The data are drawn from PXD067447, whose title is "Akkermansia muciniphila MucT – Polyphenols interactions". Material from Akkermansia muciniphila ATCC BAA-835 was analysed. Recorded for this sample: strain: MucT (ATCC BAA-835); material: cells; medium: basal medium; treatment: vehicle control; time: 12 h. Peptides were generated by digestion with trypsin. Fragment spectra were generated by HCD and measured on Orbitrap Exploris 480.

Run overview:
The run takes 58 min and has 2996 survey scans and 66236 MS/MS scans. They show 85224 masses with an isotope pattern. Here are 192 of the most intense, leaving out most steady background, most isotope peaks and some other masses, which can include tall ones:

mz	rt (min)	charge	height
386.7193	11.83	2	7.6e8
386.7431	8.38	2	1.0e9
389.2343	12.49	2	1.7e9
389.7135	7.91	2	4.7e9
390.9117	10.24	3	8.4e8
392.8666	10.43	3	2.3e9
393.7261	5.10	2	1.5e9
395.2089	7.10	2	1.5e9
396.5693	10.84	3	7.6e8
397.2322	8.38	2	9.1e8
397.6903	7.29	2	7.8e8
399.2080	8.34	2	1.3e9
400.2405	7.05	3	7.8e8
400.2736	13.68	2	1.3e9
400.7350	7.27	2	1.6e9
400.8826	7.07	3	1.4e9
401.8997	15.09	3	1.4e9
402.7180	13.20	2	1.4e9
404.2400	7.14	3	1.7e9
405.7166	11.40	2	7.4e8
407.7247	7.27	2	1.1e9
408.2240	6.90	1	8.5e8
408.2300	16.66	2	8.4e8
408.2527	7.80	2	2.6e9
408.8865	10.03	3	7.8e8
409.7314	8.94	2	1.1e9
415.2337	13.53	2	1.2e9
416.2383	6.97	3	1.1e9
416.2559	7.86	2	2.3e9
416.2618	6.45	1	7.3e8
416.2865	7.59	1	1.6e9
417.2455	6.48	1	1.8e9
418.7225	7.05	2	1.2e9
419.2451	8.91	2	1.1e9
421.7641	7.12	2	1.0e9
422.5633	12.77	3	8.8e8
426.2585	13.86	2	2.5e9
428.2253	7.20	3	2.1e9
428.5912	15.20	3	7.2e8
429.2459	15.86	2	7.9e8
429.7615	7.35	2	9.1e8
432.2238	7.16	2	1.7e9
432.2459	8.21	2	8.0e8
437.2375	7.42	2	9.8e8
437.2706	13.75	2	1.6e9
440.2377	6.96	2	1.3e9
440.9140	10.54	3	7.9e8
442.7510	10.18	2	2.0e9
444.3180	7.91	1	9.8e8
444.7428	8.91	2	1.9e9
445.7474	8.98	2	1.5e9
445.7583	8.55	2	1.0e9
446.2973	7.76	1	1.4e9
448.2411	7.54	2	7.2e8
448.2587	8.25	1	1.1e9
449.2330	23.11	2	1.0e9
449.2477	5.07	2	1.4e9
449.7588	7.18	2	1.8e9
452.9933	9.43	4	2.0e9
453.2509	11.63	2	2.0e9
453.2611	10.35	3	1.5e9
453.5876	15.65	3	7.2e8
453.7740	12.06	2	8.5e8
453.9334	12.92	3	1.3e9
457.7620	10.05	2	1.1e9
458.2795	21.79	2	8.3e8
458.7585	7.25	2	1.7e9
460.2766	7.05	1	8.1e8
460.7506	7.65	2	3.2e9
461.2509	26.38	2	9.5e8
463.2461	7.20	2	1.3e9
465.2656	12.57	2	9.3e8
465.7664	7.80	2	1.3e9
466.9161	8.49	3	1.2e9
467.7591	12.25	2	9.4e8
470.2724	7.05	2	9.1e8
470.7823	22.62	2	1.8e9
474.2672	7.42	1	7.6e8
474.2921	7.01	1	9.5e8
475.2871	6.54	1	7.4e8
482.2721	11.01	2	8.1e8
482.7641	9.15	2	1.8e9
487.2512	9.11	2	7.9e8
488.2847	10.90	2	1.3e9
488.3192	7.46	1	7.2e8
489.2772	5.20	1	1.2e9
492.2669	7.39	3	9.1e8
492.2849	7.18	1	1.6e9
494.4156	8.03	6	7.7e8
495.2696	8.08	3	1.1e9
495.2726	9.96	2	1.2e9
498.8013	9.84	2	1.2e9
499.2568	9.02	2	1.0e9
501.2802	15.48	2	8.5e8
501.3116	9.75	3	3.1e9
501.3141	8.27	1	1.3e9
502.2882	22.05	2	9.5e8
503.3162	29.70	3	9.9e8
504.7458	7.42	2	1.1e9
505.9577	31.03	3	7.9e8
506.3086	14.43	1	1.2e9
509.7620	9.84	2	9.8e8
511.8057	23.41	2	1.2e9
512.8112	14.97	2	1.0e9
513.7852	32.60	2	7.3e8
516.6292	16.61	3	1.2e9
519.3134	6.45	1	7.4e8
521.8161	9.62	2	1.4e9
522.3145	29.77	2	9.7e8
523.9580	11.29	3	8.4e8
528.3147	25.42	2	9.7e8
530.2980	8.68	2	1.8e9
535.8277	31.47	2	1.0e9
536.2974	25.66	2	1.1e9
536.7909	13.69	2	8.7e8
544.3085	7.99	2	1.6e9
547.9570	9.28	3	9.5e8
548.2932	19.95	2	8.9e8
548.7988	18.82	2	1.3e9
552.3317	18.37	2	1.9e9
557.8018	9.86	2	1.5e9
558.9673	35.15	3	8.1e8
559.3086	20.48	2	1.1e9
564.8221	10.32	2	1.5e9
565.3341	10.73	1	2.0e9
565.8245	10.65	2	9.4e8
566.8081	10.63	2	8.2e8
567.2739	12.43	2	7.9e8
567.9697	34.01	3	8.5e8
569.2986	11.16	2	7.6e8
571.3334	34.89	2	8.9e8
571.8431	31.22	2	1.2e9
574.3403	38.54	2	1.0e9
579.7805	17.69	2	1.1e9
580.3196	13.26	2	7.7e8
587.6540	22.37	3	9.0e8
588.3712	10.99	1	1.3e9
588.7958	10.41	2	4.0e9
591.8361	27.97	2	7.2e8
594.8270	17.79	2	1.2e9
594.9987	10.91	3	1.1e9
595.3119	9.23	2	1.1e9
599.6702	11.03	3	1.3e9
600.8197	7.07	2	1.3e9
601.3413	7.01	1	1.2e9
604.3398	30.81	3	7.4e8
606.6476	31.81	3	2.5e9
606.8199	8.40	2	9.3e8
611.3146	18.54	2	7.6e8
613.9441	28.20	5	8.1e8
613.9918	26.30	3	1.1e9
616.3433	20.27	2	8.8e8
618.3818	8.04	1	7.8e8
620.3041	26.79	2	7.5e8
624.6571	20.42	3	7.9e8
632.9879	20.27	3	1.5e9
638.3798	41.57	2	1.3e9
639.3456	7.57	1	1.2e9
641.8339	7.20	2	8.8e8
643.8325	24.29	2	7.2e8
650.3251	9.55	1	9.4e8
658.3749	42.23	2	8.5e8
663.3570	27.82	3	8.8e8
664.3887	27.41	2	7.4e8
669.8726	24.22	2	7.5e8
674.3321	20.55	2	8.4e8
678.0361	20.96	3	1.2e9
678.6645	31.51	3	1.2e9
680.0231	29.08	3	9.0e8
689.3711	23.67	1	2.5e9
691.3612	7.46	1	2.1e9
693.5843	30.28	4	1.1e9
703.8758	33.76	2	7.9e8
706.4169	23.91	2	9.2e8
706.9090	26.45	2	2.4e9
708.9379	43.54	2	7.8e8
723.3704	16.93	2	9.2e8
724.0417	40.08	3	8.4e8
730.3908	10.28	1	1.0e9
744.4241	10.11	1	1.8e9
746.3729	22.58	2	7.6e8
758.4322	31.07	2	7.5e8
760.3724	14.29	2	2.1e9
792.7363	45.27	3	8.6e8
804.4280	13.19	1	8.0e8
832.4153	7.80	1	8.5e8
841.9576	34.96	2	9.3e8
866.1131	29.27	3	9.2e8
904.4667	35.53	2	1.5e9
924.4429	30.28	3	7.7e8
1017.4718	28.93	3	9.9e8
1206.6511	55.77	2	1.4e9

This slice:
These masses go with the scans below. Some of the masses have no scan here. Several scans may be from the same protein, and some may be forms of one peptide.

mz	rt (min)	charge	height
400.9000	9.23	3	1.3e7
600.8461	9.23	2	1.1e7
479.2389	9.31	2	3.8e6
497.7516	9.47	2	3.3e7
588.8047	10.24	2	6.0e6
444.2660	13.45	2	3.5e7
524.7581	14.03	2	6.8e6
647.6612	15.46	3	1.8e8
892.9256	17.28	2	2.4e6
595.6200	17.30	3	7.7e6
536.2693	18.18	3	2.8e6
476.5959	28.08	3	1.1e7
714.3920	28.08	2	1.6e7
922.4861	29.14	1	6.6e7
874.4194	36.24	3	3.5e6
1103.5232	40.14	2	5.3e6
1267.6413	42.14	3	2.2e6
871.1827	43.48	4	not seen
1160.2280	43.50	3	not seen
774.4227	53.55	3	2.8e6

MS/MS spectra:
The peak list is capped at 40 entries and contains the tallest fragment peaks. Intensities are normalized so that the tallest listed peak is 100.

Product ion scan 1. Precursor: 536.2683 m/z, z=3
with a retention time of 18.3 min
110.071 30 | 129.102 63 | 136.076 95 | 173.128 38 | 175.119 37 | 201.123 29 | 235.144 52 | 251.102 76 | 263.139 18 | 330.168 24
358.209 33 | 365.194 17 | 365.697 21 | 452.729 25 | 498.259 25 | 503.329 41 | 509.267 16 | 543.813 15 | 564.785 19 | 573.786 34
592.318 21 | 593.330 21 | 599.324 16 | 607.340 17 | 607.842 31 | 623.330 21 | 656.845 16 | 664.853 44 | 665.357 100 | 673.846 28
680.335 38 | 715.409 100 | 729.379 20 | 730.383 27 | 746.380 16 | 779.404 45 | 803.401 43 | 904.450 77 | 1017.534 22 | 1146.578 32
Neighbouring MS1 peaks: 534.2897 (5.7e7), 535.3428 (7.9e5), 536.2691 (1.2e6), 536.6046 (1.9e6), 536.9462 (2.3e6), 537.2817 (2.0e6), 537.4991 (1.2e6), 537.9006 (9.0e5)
Assignment: DYDQARKDAANALR (confidence 0.90)
Source protein: Redoxin domain protein (Amuc_0260, B2UMF4)
Ions assigned:
110.071 30 (n/a) | 129.102 63 (n/a) | 136.076 95 (Imm-Y) | 173.128 38 (n/a) | 175.119 37 (y1) | 201.123 29 (n/a) | 235.144 52 (n/a) | 251.102 76 (a2) | 263.139 18 (n/a) | 330.168 24 (n/a)
358.209 33 (n/a) | 365.194 17 (n/a) | 365.697 21 (y7++) | 452.729 25 (n/a) | 498.259 25 (n/a) | 503.329 41 (n/a) | 509.267 16 (n/a) | 543.813 15 (n/a) | 564.785 19 (n/a) | 573.786 34 (n/a)
592.318 21 (n/a) | 593.330 21 (n/a) | 599.324 16 (n/a) | 607.340 17 (y11++) | 607.842 31 (n/a) | 623.330 21 (n/a) | 656.845 16 (n/a) | 664.853 44 (y12++) | 665.357 100 (n/a) | 673.846 28 (n/a)
680.335 38 (n/a) | 715.409 100 (n/a) | 729.379 20 (n/a) | 730.383 27 (y7) | 746.380 16 (y13++) | 779.404 45 (n/a) | 803.401 43 (n/a) | 904.450 77 (n/a) | 1017.534 22 (n/a) | 1146.578 32 (n/a)

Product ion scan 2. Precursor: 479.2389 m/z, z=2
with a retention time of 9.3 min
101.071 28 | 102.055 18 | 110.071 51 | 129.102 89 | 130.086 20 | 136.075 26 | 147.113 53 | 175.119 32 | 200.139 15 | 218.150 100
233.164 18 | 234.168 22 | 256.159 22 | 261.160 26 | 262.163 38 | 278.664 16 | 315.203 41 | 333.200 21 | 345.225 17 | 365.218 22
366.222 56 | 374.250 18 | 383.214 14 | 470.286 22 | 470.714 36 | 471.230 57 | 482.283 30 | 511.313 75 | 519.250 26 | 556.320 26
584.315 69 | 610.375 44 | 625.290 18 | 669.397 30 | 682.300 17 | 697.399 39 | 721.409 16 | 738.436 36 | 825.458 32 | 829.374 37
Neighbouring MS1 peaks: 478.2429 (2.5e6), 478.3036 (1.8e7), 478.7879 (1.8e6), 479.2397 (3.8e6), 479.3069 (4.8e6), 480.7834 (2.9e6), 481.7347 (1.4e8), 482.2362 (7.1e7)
Assignment: KFDEYQK (confidence 0.90)
Source protein: Redoxin domain protein (Amuc_0260, B2UMF4)
Ions assigned:
101.071 28 (Imm-Q) | 102.055 18 (Imm-E) | 110.071 51 (n/a) | 129.102 89 (y1-H2O) | 130.086 20 (y1-NH3) | 136.075 26 (Imm-Y) | 147.113 53 (y1) | 175.119 32 (n/a) | 200.139 15 (n/a) | 218.150 100 (n/a)
233.164 18 (n/a) | 234.168 22 (n/a) | 256.159 22 (n/a) | 261.160 26 (n/a) | 262.163 38 (n/a) | 278.664 16 (n/a) | 315.203 41 (n/a) | 333.200 21 (n/a) | 345.225 17 (n/a) | 365.218 22 (n/a)
366.222 56 (n/a) | 374.250 18 (n/a) | 383.214 14 (n/a) | 470.286 22 (n/a) | 470.714 36 (n/a) | 471.230 57 (n/a) | 482.283 30 (n/a) | 511.313 75 (n/a) | 519.250 26 (n/a) | 556.320 26 (n/a)
584.315 69 (n/a) | 610.375 44 (n/a) | 625.290 18 (n/a) | 669.397 30 (n/a) | 682.300 17 (y5) | 697.399 39 (n/a) | 721.409 16 (n/a) | 738.436 36 (n/a) | 825.458 32 (n/a) | 829.374 37 (y6)
Probably co-isolated: GREQILQVHARK, charge 3, m/z 478.95; its peaks: y3 374.250, b4 471.230, y4 511.313, b5 584.315, y5 610.375, b6 697.399, y6 738.436, b7 825.458

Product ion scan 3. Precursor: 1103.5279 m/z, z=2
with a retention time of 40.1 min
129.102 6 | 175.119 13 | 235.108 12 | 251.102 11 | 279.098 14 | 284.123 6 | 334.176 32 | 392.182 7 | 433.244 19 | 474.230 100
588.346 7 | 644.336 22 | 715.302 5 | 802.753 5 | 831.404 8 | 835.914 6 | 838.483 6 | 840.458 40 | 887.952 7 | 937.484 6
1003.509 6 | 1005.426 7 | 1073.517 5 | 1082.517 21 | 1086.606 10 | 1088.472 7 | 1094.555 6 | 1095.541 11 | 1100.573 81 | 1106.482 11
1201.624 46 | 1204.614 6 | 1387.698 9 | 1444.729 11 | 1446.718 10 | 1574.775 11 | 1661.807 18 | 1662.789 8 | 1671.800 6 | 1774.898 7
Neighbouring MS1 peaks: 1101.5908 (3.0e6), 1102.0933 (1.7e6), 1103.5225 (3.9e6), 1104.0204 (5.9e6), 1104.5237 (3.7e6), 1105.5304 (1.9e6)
Assignment: DYLSGPEGWTPYPVGIPSDR (confidence 0.99)
Source protein: Redoxin domain protein (Amuc_0260, B2UMF4)
Ions assigned:
129.102 6 (n/a) | 175.119 13 (y1) | 235.108 12 (n/a) | 251.102 11 (a2) | 279.098 14 (b2) | 284.123 6 (int(GPE)) | 334.176 32 (n/a) | 392.182 7 (b3) | 433.244 19 (n/a) | 474.230 100 (y4)
588.346 7 (n/a) | 644.336 22 (y6) | 715.302 5 (n/a) | 802.753 5 (n/a) | 831.404 8 (n/a) | 835.914 6 (y15++) | 838.483 6 (n/a) | 840.458 40 (y8) | 887.952 7 (n/a) | 937.484 6 (n/a)
1003.509 6 (n/a) | 1005.426 7 (b9) | 1073.517 5 (n/a) | 1082.517 21 (n/a) | 1086.606 10 (n/a) | 1088.472 7 (b10-H2O) | 1094.555 6 (n/a) | 1095.541 11 (n/a) | 1100.573 81 (y10) | 1106.482 11 (b10)
1201.624 46 (y11) | 1204.614 6 (n/a) | 1387.698 9 (y12) | 1444.729 11 (y13) | 1446.718 10 (n/a) | 1574.775 11 (n/a) | 1661.807 18 (n/a) | 1662.789 8 (n/a) | 1671.800 6 (n/a) | 1774.898 7 (n/a)

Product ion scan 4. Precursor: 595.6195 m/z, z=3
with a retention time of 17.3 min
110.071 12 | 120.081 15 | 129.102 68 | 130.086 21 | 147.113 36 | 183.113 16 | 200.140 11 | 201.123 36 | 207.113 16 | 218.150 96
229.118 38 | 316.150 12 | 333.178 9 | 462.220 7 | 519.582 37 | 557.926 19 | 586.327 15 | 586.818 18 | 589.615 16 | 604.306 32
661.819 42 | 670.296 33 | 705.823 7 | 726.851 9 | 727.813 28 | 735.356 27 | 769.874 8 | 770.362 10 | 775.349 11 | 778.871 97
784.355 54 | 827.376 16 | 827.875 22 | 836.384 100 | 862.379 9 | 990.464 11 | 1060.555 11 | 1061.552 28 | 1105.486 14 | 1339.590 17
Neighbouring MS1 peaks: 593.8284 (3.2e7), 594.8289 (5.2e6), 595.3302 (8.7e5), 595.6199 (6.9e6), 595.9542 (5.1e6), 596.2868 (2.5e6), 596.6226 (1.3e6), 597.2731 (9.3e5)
Assignment: LDSFDKNRFAEEDAK (confidence 0.99)
Source protein: Redoxin domain protein (Amuc_0260, B2UMF4)
Ions assigned:
110.071 12 (n/a) | 120.081 15 (Imm-F) | 129.102 68 (y1-H2O) | 130.086 21 (y1-NH3) | 147.113 36 (y1) | 183.113 16 (n/a) | 200.140 11 (y2-H2O) | 201.123 36 (a2) | 207.113 16 (n/a) | 218.150 96 (y2)
229.118 38 (b2) | 316.150 12 (b3) | 333.178 9 (y3) | 462.220 7 (y4) | 519.582 37 (y13+++) | 557.926 19 (y14+++) | 586.327 15 (n/a) | 586.818 18 (n/a) | 589.615 16 (parent-H2O+++) | 604.306 32 (y10++)
661.819 42 (y11++) | 670.296 33 (n/a) | 705.823 7 (n/a) | 726.851 9 (n/a) | 727.813 28 (n/a) | 735.356 27 (y12++) | 769.874 8 (n/a) | 770.362 10 (y13-NH3++) | 775.349 11 (b13-H2O++) | 778.871 97 (y13++)
784.355 54 (b13++) | 827.376 16 (y14-H2O++) | 827.875 22 (y14-NH3++) | 836.384 100 (y14++) | 862.379 9 (n/a) | 990.464 11 (n/a) | 1060.555 11 (n/a) | 1061.552 28 (n/a) | 1105.486 14 (n/a) | 1339.590 17 (n/a)

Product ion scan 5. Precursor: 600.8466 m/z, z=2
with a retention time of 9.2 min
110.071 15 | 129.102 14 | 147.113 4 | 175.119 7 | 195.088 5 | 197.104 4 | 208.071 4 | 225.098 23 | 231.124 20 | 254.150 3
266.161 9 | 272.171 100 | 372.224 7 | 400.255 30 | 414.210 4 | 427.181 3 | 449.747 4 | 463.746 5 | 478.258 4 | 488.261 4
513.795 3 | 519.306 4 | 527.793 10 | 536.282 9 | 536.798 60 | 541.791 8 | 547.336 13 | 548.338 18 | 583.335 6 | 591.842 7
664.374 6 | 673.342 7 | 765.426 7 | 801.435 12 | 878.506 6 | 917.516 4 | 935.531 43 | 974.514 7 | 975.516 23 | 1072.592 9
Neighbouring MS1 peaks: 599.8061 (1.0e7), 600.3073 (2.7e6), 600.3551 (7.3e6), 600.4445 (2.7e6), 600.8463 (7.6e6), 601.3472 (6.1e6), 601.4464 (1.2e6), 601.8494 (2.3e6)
Assignment: KHGLLDHPGVK (confidence 0.99)
Source protein: Redoxin domain protein (Amuc_0260, B2UMF4)
Ions assigned:
110.071 15 (Imm-H) | 129.102 14 (y1-H2O) | 147.113 4 (y1) | 175.119 7 (n/a) | 195.088 5 (int(HG)) | 197.104 4 (n/a) | 208.071 4 (n/a) | 225.098 23 (n/a) | 231.124 20 (n/a) | 254.150 3 (int(PGV))
266.161 9 (b2) | 272.171 100 (n/a) | 372.224 7 (n/a) | 400.255 30 (y4) | 414.210 4 (n/a) | 427.181 3 (n/a) | 449.747 4 (b8++) | 463.746 5 (n/a) | 478.258 4 (b9++) | 488.261 4 (n/a)
513.795 3 (n/a) | 519.306 4 (n/a) | 527.793 10 (b10++) | 536.282 9 (n/a) | 536.798 60 (y10++) | 541.791 8 (n/a) | 547.336 13 (n/a) | 548.338 18 (n/a) | 583.335 6 (n/a) | 591.842 7 (parent-H2O++)
664.374 6 (b6) | 673.342 7 (n/a) | 765.426 7 (y7) | 801.435 12 (b7) | 878.506 6 (y8) | 917.516 4 (y9-H2O) | 935.531 43 (y9) | 974.514 7 (n/a) | 975.516 23 (n/a) | 1072.592 9 (y10)

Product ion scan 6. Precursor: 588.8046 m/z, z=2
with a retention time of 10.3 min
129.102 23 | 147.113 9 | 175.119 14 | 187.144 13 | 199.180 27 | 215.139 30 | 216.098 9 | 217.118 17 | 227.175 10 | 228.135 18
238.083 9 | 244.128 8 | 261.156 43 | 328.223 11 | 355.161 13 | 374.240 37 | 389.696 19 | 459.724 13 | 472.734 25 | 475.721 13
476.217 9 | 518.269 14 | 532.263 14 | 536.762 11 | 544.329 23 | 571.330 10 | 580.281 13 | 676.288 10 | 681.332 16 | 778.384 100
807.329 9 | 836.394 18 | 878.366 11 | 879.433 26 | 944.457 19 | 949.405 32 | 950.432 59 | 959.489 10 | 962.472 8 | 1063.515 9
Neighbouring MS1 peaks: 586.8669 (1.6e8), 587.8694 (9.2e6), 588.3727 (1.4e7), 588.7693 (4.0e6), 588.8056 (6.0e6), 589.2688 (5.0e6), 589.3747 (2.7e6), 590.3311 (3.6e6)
Assignment: ILNGSEEMRK (confidence 0.90)
Source protein: Redoxin domain protein (Amuc_0260, B2UMF4)
Ions assigned:
129.102 23 (y1-H2O) | 147.113 9 (y1) | 175.119 14 (n/a) | 187.144 13 (n/a) | 199.180 27 (a2) | 215.139 30 (n/a) | 216.098 9 (n/a) | 217.118 17 (n/a) | 227.175 10 (b2) | 228.135 18 (n/a)
238.083 9 (n/a) | 244.128 8 (n/a) | 261.156 43 (n/a) | 328.223 11 (n/a) | 355.161 13 (n/a) | 374.240 37 (n/a) | 389.696 19 (n/a) | 459.724 13 (n/a) | 472.734 25 (n/a) | 475.721 13 (y8++)
476.217 9 (n/a) | 518.269 14 (n/a) | 532.263 14 (y9++) | 536.762 11 (n/a) | 544.329 23 (n/a) | 571.330 10 (n/a) | 580.281 13 (n/a) | 676.288 10 (n/a) | 681.332 16 (n/a) | 778.384 100 (n/a)
807.329 9 (n/a) | 836.394 18 (y7) | 878.366 11 (n/a) | 879.433 26 (n/a) | 944.457 19 (n/a) | 949.405 32 (n/a) | 950.432 59 (y8) | 959.489 10 (n/a) | 962.472 8 (n/a) | 1063.515 9 (y9)
Probably co-isolated: VQAAMAEGDER, charge 2, m/z 588.77; its peaks: y1 175.119, b2 228.135, y6 676.288, y7 807.329, y8 878.366, y9 949.405

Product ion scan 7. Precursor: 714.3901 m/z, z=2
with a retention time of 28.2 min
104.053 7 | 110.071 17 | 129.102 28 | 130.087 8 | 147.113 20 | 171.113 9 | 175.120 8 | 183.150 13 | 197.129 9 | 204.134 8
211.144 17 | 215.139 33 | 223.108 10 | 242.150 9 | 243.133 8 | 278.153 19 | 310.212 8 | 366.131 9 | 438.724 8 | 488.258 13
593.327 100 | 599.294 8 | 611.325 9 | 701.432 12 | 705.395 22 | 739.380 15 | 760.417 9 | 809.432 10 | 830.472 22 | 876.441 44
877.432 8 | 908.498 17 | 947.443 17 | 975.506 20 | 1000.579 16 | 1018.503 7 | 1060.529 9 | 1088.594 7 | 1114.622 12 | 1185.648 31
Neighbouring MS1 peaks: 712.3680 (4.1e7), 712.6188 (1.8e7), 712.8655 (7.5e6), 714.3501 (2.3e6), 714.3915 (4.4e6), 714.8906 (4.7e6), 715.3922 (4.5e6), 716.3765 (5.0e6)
Assignment: ELPLVHQYAVMK (confidence 0.99)
Source protein: Redoxin domain protein (Amuc_0260, B2UMF4)
Ions assigned:
104.053 7 (Imm-M) | 110.071 17 (Imm-H) | 129.102 28 (y1-H2O) | 130.087 8 (y1-NH3) | 147.113 20 (y1) | 171.113 9 (int(AV)) | 175.120 8 (n/a) | 183.150 13 (int(LP-CO)) | 197.129 9 (n/a) | 204.134 8 (n/a)
211.144 17 (int(LP)) | 215.139 33 (a2) | 223.108 10 (n/a) | 242.150 9 (n/a) | 243.133 8 (b2) | 278.153 19 (y2) | 310.212 8 (int(PLV)) | 366.131 9 (n/a) | 438.724 8 (y7++) | 488.258 13 (y8++)
593.327 100 (y10++) | 599.294 8 (n/a) | 611.325 9 (y5) | 701.432 12 (n/a) | 705.395 22 (n/a) | 739.380 15 (y6) | 760.417 9 (n/a) | 809.432 10 (n/a) | 830.472 22 (n/a) | 876.441 44 (y7)
877.432 8 (n/a) | 908.498 17 (n/a) | 947.443 17 (n/a) | 975.506 20 (y8) | 1000.579 16 (n/a) | 1018.503 7 (n/a) | 1060.529 9 (n/a) | 1088.594 7 (y9) | 1114.622 12 (n/a) | 1185.648 31 (y10)

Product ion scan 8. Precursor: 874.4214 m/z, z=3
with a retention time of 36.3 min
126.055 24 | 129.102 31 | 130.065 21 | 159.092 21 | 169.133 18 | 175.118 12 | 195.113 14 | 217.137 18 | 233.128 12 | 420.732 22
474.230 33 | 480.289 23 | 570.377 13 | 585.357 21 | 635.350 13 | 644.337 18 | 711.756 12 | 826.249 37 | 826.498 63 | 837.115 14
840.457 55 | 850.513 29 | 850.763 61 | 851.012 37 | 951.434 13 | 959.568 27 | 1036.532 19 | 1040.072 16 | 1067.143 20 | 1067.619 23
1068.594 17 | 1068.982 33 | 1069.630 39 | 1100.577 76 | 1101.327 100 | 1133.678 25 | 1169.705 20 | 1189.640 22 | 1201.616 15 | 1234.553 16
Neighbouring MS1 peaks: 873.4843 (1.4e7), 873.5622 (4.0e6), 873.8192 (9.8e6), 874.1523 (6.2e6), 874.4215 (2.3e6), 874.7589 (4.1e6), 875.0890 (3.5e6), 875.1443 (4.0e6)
Compared with scan 3, this peptide measures about 415.20 Da heavier. Recurring here: that scan's y1, y4, y6, y8, y10 and y11.
Assignment: QMRDYLSGPEGWTPYPVGIPSDR (confidence 0.90)
Source protein: Redoxin domain protein (Amuc_0260, B2UMF4)
Ions assigned:
126.055 24 (n/a) | 129.102 31 (n/a) | 130.065 21 (n/a) | 159.092 21 (Imm-W) | 169.133 18 (n/a) | 175.118 12 (y1) | 195.113 14 (n/a) | 217.137 18 (n/a) | 233.128 12 (n/a) | 420.732 22 (y8++)
474.230 33 (y4) | 480.289 23 (n/a) | 570.377 13 (n/a) | 585.357 21 (n/a) | 635.350 13 (n/a) | 644.337 18 (y6) | 711.756 12 (n/a) | 826.249 37 (n/a) | 826.498 63 (n/a) | 837.115 14 (n/a)
840.457 55 (y8) | 850.513 29 (n/a) | 850.763 61 (n/a) | 851.012 37 (n/a) | 951.434 13 (b8) | 959.568 27 (n/a) | 1036.532 19 (n/a) | 1040.072 16 (n/a) | 1067.143 20 (n/a) | 1067.619 23 (n/a)
1068.594 17 (n/a) | 1068.982 33 (n/a) | 1069.630 39 (n/a) | 1100.577 76 (y10) | 1101.327 100 (n/a) | 1133.678 25 (n/a) | 1169.705 20 (n/a) | 1189.640 22 (n/a) | 1201.616 15 (y11) | 1234.553 16 (b11)

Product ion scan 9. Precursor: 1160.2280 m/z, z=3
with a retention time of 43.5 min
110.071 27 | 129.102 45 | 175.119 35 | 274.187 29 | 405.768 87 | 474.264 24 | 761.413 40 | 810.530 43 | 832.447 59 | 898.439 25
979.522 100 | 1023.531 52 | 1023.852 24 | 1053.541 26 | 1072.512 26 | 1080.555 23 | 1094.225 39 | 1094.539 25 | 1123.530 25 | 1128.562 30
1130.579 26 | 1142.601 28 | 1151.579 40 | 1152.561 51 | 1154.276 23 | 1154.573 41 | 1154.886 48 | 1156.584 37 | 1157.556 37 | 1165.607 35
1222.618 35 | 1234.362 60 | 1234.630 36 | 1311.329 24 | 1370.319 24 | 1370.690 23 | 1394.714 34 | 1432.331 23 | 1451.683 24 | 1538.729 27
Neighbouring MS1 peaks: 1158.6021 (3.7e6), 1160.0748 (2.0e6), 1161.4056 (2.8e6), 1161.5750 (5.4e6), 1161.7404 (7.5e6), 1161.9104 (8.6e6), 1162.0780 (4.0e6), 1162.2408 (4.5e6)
Assignment: KFDEYQKLIEENAGQFSDNGWFASTVAEVR (confidence 0.90)
Source protein: Redoxin domain protein (Amuc_0260, B2UMF4)
Ions assigned:
110.071 27 (n/a) | 129.102 45 (n/a) | 175.119 35 (y1) | 274.187 29 (y2) | 405.768 87 (n/a) | 474.264 24 (y4) | 761.413 40 (y7) | 810.530 43 (n/a) | 832.447 59 (y8) | 898.439 25 (y16-H2O++)
979.522 100 (y9) | 1023.531 52 (n/a) | 1023.852 24 (n/a) | 1053.541 26 (n/a) | 1072.512 26 (n/a) | 1080.555 23 (n/a) | 1094.225 39 (n/a) | 1094.539 25 (n/a) | 1123.530 25 (n/a) | 1128.562 30 (n/a)
1130.579 26 (n/a) | 1142.601 28 (n/a) | 1151.579 40 (n/a) | 1152.561 51 (n/a) | 1154.276 23 (n/a) | 1154.573 41 (n/a) | 1154.886 48 (n/a) | 1156.584 37 (n/a) | 1157.556 37 (b20++) | 1165.607 35 (b9)
1222.618 35 (y11) | 1234.362 60 (n/a) | 1234.630 36 (n/a) | 1311.329 24 (n/a) | 1370.319 24 (n/a) | 1370.690 23 (n/a) | 1394.714 34 (n/a) | 1432.331 23 (n/a) | 1451.683 24 (y13) | 1538.729 27 (y14)

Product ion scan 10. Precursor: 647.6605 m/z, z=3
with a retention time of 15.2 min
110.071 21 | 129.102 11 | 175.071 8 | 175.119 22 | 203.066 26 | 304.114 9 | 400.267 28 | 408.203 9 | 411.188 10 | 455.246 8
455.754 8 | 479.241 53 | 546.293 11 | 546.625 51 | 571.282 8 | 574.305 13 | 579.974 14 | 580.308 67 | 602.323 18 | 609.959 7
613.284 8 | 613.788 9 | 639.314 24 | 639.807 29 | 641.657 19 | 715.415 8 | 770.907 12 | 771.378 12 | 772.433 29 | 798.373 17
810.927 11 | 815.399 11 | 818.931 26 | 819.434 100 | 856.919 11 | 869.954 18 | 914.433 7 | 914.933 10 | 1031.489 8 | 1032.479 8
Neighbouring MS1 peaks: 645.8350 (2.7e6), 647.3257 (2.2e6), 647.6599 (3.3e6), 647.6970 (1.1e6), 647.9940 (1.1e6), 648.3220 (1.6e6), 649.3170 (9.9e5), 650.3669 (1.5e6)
Assignment: SDTPTIREMHGLSDKPR as its M+1 isotope (confidence 0.90)
Source protein: DNA-directed RNA polymerase subunit beta' (rpoC, B2UQY1)
Ions assigned:
110.071 21 (Imm-H) | 129.102 11 (n/a) | 175.071 8 (a2) | 175.119 22 (y1) | 203.066 26 (b2) | 304.114 9 (b3) | 400.267 28 (y3) | 408.203 9 (n/a) | 411.188 10 (n/a) | 455.246 8 (y8++)
455.754 8 (n/a) | 479.241 53 (n/a) | 546.293 11 (y14+++) | 546.625 51 (y14+++ isotope) | 571.282 8 (n/a) | 574.305 13 (n/a) | 579.974 14 (y15+++) | 580.308 67 (y15+++ isotope) | 602.323 18 (y5) | 609.959 7 (n/a)
613.284 8 (b11++) | 613.788 9 (b11++ isotope) | 639.314 24 (n/a) | 639.807 29 (n/a) | 641.657 19 (parent-NH3+++) | 715.415 8 (y6) | 770.907 12 (n/a) | 771.378 12 (n/a) | 772.433 29 (y7) | 798.373 17 (n/a)
810.927 11 (n/a) | 815.399 11 (n/a) | 818.931 26 (y14++) | 819.434 100 (y14++ isotope) | 856.919 11 (n/a) | 869.954 18 (n/a) | 914.433 7 (n/a) | 914.933 10 (n/a) | 1031.489 8 (b9) | 1032.479 8 (n/a)

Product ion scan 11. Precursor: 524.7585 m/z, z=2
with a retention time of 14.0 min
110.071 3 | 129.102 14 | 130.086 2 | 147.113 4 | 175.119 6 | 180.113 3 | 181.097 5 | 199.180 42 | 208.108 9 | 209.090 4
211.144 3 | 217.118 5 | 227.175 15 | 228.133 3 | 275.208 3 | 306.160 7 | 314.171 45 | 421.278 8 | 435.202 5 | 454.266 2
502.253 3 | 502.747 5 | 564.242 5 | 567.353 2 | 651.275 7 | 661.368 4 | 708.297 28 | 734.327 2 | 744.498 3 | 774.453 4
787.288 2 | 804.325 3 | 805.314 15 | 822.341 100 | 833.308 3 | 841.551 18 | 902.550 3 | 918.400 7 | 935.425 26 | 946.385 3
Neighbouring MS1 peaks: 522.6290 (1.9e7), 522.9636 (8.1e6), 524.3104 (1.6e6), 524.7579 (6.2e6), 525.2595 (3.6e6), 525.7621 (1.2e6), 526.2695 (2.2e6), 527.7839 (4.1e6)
Against scan 6, this peptide measures about 128.09 Da lighter. Recurring here: scan 6's b2. Moved by the same mass: scan 6's y7 to 708.297 (y6 here), y8 to 822.341 (y7 here), y9 to 935.425 (y8 here).
Assignment: ILNGSEEMR (confidence 0.99)
Source protein: Redoxin domain protein (Amuc_0260, B2UMF4)
Ions assigned:
110.071 3 (n/a) | 129.102 14 (n/a) | 130.086 2 (n/a) | 147.113 4 (n/a) | 175.119 6 (y1) | 180.113 3 (n/a) | 181.097 5 (n/a) | 199.180 42 (a2) | 208.108 9 (n/a) | 209.090 4 (n/a)
211.144 3 (n/a) | 217.118 5 (n/a) | 227.175 15 (b2) | 228.133 3 (int(LN)) | 275.208 3 (n/a) | 306.160 7 (y2) | 314.171 45 (n/a) | 421.278 8 (n/a) | 435.202 5 (y3) | 454.266 2 (n/a)
502.253 3 (n/a) | 502.747 5 (n/a) | 564.242 5 (y4) | 567.353 2 (n/a) | 651.275 7 (y5) | 661.368 4 (n/a) | 708.297 28 (y6) | 734.327 2 (n/a) | 744.498 3 (n/a) | 774.453 4 (n/a)
787.288 2 (n/a) | 804.325 3 (y7-H2O) | 805.314 15 (y7-NH3) | 822.341 100 (y7) | 833.308 3 (n/a) | 841.551 18 (n/a) | 902.550 3 (n/a) | 918.400 7 (y8-NH3) | 935.425 26 (y8) | 946.385 3 (n/a)

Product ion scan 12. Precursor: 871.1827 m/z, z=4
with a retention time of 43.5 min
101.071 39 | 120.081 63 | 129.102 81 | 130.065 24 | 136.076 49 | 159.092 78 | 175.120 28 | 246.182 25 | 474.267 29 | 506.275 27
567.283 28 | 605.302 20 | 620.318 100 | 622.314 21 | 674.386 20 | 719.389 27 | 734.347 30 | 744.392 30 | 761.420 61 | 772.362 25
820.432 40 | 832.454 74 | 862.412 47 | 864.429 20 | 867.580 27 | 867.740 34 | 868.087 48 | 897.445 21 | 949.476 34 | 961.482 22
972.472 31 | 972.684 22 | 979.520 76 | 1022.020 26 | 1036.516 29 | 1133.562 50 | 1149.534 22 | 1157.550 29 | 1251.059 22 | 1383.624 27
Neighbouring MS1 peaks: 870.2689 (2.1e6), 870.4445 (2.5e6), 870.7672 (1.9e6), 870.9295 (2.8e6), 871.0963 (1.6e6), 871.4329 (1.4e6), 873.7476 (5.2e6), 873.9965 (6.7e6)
Assignment: KFDEYQKLIEENAGQFSDNGWFASTVAEVR as its M+3 isotope (confidence 0.65); alternatively KFDEYQKLIEENAGQFSDN(+0.98)GWFASTVAEVR as its M+2 isotope (confidence 0.25)
Source protein: Redoxin domain protein (Amuc_0260, B2UMF4)
Ions assigned (best match):
101.071 39 (Imm-Q) | 120.081 63 (Imm-F) | 129.102 81 (n/a) | 130.065 24 (n/a) | 136.076 49 (Imm-Y) | 159.092 78 (Imm-W) | 175.120 28 (y1) | 246.182 25 (n/a) | 474.267 29 (y4) | 506.275 27 (n/a)
567.283 28 (n/a) | 605.302 20 (n/a) | 620.318 100 (n/a) | 622.314 21 (n/a) | 674.386 20 (y6) | 719.389 27 (n/a) | 734.347 30 (n/a) | 744.392 30 (y7-NH3) | 761.420 61 (y7) | 772.362 25 (n/a)
820.432 40 (n/a) | 832.454 74 (y8) | 862.412 47 (n/a) | 864.429 20 (n/a) | 867.580 27 (n/a) | 867.740 34 (n/a) | 868.087 48 (n/a) | 897.445 21 (b15++) | 949.476 34 (n/a) | 961.482 22 (n/a)
972.472 31 (n/a) | 972.684 22 (n/a) | 979.520 76 (y9) | 1022.020 26 (n/a) | 1036.516 29 (n/a) | 1133.562 50 (n/a) | 1149.534 22 (n/a) | 1157.550 29 (b20++) | 1251.059 22 (n/a) | 1383.624 27 (n/a)

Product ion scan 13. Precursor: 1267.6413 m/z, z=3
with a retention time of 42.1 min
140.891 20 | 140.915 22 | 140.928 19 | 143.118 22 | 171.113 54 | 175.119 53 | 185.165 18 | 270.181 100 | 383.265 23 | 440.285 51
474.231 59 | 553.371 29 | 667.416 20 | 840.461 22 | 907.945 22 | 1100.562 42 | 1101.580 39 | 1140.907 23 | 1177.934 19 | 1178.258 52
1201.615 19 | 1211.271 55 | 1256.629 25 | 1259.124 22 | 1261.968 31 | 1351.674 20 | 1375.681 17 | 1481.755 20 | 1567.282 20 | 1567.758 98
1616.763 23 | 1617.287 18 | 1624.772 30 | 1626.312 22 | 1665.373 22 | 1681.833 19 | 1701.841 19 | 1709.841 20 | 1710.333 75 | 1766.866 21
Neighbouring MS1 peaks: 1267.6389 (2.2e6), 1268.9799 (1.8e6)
Against scan 8, the neutral mass is about 1179.66 Da heavier. Recurring here: that scan's y1, y4, y8, y10 and y11.
Assignment: AVVLGLNPSAEKQ(+0.98)MRDYLSGPEGWTPYPVGIPSDR (confidence 0.70)
Source protein: Redoxin domain protein (Amuc_0260, B2UMF4), if the peptide is right
Ions assigned:
140.891 20 (n/a) | 140.915 22 (n/a) | 140.928 19 (n/a) | 143.118 22 (a2) | 171.113 54 (b2) | 175.119 53 (y1) | 185.165 18 (n/a) | 270.181 100 (b3) | 383.265 23 (b4) | 440.285 51 (b5)
474.231 59 (y4) | 553.371 29 (b6) | 667.416 20 (b7) | 840.461 22 (y8) | 907.945 22 (y17++) | 1100.562 42 (y10) | 1101.580 39 (n/a) | 1140.907 23 (n/a) | 1177.934 19 (n/a) | 1178.258 52 (n/a)
1201.615 19 (y11) | 1211.271 55 (n/a) | 1256.629 25 (n/a) | 1259.124 22 (n/a) | 1261.968 31 (parent-NH3+++) | 1351.674 20 (n/a) | 1375.681 17 (y24++) | 1481.755 20 (n/a) | 1567.282 20 (n/a) | 1567.758 98 (y28++)
1616.763 23 (n/a) | 1617.287 18 (n/a) | 1624.772 30 (y29++) | 1626.312 22 (n/a) | 1665.373 22 (n/a) | 1681.833 19 (n/a) | 1701.841 19 (n/a) | 1709.841 20 (y31++) | 1710.333 75 (y31++ isotope) | 1766.866 21 (n/a)

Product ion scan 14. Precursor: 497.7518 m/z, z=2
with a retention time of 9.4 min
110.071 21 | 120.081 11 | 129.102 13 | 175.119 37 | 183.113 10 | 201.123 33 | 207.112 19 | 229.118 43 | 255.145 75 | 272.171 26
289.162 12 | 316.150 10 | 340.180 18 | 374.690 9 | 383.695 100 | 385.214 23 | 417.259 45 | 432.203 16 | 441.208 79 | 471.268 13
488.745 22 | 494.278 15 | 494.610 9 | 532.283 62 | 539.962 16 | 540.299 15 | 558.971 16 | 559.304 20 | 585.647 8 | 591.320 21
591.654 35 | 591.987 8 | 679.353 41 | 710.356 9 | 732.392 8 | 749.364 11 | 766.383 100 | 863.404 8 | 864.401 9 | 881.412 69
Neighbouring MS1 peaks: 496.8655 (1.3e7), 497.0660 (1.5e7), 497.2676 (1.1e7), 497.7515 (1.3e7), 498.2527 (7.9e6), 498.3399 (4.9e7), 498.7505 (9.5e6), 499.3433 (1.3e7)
Against scan 4, the neutral mass is about 790.35 Da lighter. Shared peaks include scan 4's b2 and b3. Moved by the same mass, divided by the ion's charge: that scan's y12++ to 340.180 (y5++ here), y13++ to 383.695 (y6++ here), y14++ to 441.208 (y7++ here).
Assignment: LDSFDKNR (confidence 0.99)
Source protein: Redoxin domain protein (Amuc_0260, B2UMF4)
Ions assigned:
110.071 21 (n/a) | 120.081 11 (Imm-F) | 129.102 13 (n/a) | 175.119 37 (y1) | 183.113 10 (n/a) | 201.123 33 (a2) | 207.112 19 (n/a) | 229.118 43 (b2) | 255.145 75 (n/a) | 272.171 26 (n/a)
289.162 12 (y2) | 316.150 10 (b3) | 340.180 18 (y5++) | 374.690 9 (y6-H2O++) | 383.695 100 (y6++) | 385.214 23 (n/a) | 417.259 45 (y3) | 432.203 16 (y7-H2O++) | 441.208 79 (y7++) | 471.268 13 (n/a)
488.745 22 (parent-H2O++) | 494.278 15 (n/a) | 494.610 9 (n/a) | 532.283 62 (y4) | 539.962 16 (n/a) | 540.299 15 (n/a) | 558.971 16 (n/a) | 559.304 20 (n/a) | 585.647 8 (n/a) | 591.320 21 (n/a)
591.654 35 (n/a) | 591.987 8 (n/a) | 679.353 41 (y5) | 710.356 9 (n/a) | 732.392 8 (n/a) | 749.364 11 (y6-NH3) | 766.383 100 (y6) | 863.404 8 (y7-H2O) | 864.401 9 (n/a) | 881.412 69 (y7)

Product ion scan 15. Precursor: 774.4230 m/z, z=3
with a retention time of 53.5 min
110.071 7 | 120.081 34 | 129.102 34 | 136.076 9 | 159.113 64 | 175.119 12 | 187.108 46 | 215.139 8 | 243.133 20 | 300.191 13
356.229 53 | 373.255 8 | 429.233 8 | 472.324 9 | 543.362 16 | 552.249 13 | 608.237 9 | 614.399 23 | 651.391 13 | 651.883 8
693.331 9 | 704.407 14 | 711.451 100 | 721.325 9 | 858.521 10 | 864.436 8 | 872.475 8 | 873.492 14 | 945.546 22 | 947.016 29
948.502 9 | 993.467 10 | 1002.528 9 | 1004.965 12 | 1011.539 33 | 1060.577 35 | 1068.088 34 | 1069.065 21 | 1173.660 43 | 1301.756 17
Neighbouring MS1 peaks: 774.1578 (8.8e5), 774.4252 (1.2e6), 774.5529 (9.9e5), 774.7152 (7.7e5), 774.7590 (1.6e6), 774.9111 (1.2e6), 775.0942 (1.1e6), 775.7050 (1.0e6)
Assignment: SVIEFCDLLKLDSFPAAVVVR (confidence 0.99)
Source protein: Redoxin domain protein (Amuc_0260, B2UMF4)
Ions assigned:
110.071 7 (n/a) | 120.081 34 (Imm-F) | 129.102 34 (n/a) | 136.076 9 (n/a) | 159.113 64 (a2) | 175.119 12 (y1) | 187.108 46 (b2) | 215.139 8 (int(IE-CO)) | 243.133 20 (int(IE)) | 300.191 13 (b3)
356.229 53 (y7++) | 373.255 8 (y3) | 429.233 8 (b4) | 472.324 9 (y4) | 543.362 16 (y5) | 552.249 13 (n/a) | 608.237 9 (n/a) | 614.399 23 (y6) | 651.391 13 (n/a) | 651.883 8 (n/a)
693.331 9 (n/a) | 704.407 14 (n/a) | 711.451 100 (y7) | 721.325 9 (n/a) | 858.521 10 (y8) | 864.436 8 (n/a) | 872.475 8 (n/a) | 873.492 14 (y16++) | 945.546 22 (y9) | 947.016 29 (y17++)
948.502 9 (n/a) | 993.467 10 (n/a) | 1002.528 9 (y18-H2O++) | 1004.965 12 (n/a) | 1011.539 33 (y18++) | 1060.577 35 (y10) | 1068.088 34 (y19++) | 1069.065 21 (n/a) | 1173.660 43 (y11) | 1301.756 17 (y12)

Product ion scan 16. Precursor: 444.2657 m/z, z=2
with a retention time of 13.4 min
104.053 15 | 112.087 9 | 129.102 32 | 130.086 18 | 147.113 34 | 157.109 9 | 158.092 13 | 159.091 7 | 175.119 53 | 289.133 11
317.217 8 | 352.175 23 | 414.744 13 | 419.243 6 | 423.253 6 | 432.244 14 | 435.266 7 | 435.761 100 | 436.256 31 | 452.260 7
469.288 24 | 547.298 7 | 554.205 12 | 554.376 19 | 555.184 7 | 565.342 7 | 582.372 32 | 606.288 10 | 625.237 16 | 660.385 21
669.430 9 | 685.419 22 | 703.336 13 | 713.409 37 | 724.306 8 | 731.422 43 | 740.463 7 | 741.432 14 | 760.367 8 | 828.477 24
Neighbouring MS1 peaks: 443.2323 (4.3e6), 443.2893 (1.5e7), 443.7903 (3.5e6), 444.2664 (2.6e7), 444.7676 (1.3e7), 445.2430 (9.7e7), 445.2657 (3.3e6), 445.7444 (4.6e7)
Assignment: RALQIMR (confidence 0.99)
Source protein: Redoxin domain protein (Amuc_0260, B2UMF4)
Ions assigned:
104.053 15 (Imm-M) | 112.087 9 (Imm-R-NH3) | 129.102 32 (n/a) | 130.086 18 (n/a) | 147.113 34 (n/a) | 157.109 9 (y1-H2O) | 158.092 13 (y1-NH3) | 159.091 7 (n/a) | 175.119 53 (y1) | 289.133 11 (y2-NH3)
317.217 8 (n/a) | 352.175 23 (n/a) | 414.744 13 (n/a) | 419.243 6 (y3) | 423.253 6 (n/a) | 432.244 14 (n/a) | 435.266 7 (n/a) | 435.761 100 (n/a) | 436.256 31 (n/a) | 452.260 7 (b4-NH3)
469.288 24 (b4) | 547.298 7 (y4) | 554.205 12 (n/a) | 554.376 19 (a5) | 555.184 7 (n/a) | 565.342 7 (b5-NH3) | 582.372 32 (b5) | 606.288 10 (n/a) | 625.237 16 (n/a) | 660.385 21 (y5)
669.430 9 (n/a) | 685.419 22 (a6) | 703.336 13 (n/a) | 713.409 37 (b6) | 724.306 8 (n/a) | 731.422 43 (y6) | 740.463 7 (n/a) | 741.432 14 (n/a) | 760.367 8 (n/a) | 828.477 24 (n/a)

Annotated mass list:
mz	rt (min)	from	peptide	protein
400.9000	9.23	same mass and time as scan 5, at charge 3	KHGLLDHPGVK	Redoxin domain protein (B2UMF4)
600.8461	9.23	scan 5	KHGLLDHPGVK	Redoxin domain protein (B2UMF4)
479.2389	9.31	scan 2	KFDEYQK	Redoxin domain protein (B2UMF4)
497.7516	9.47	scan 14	LDSFDKNR	Redoxin domain protein (B2UMF4)
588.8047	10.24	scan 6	ILNGSEEMRK	Redoxin domain protein (B2UMF4)
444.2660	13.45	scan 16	RALQIMR	Redoxin domain protein (B2UMF4)
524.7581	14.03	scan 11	ILNGSEEMR	Redoxin domain protein (B2UMF4)
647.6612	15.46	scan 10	SDTPTIREMHGLSDKPR as its M+1 isotope	rpoC
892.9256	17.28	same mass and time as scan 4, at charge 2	LDSFDKNRFAEEDAK	Redoxin domain protein (B2UMF4)
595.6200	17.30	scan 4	LDSFDKNRFAEEDAK	Redoxin domain protein (B2UMF4)
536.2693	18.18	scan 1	DYDQARKDAANALR	Redoxin domain protein (B2UMF4)
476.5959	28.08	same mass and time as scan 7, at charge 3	ELPLVHQYAVMK	Redoxin domain protein (B2UMF4)
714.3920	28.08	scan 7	ELPLVHQYAVMK	Redoxin domain protein (B2UMF4)
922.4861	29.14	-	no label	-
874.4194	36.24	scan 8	QMRDYLSGPEGWTPYPVGIPSDR	Redoxin domain protein (B2UMF4)
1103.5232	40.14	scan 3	DYLSGPEGWTPYPVGIPSDR	Redoxin domain protein (B2UMF4)
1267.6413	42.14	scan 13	AVVLGLNPSAEKQ(+0.98)MRDYLSGPEGWTPYPVGIPSDR (uncertain)	Redoxin domain protein (B2UMF4), if the peptide is right
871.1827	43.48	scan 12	KFDEYQKLIEENAGQFSDNGWFASTVAEVR as its M+3 isotope (uncertain)	Redoxin domain protein (B2UMF4)
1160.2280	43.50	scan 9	KFDEYQKLIEENAGQFSDNGWFASTVAEVR	Redoxin domain protein (B2UMF4)
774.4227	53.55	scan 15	SVIEFCDLLKLDSFPAAVVVR	Redoxin domain protein (B2UMF4)

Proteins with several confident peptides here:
- Scans 1, 2, 3, 4, 5, 6, 7, 8, 9, 11, 12, 14, 15 and 16: 13 peptides of Redoxin domain protein (Amuc_0260, B2UMF4). These scans cover residues 455-465, 478-521, 544-558, 581-610, 647-656, 664-670 and 697-722 of its 730 residues. Scan 13 may belong here too.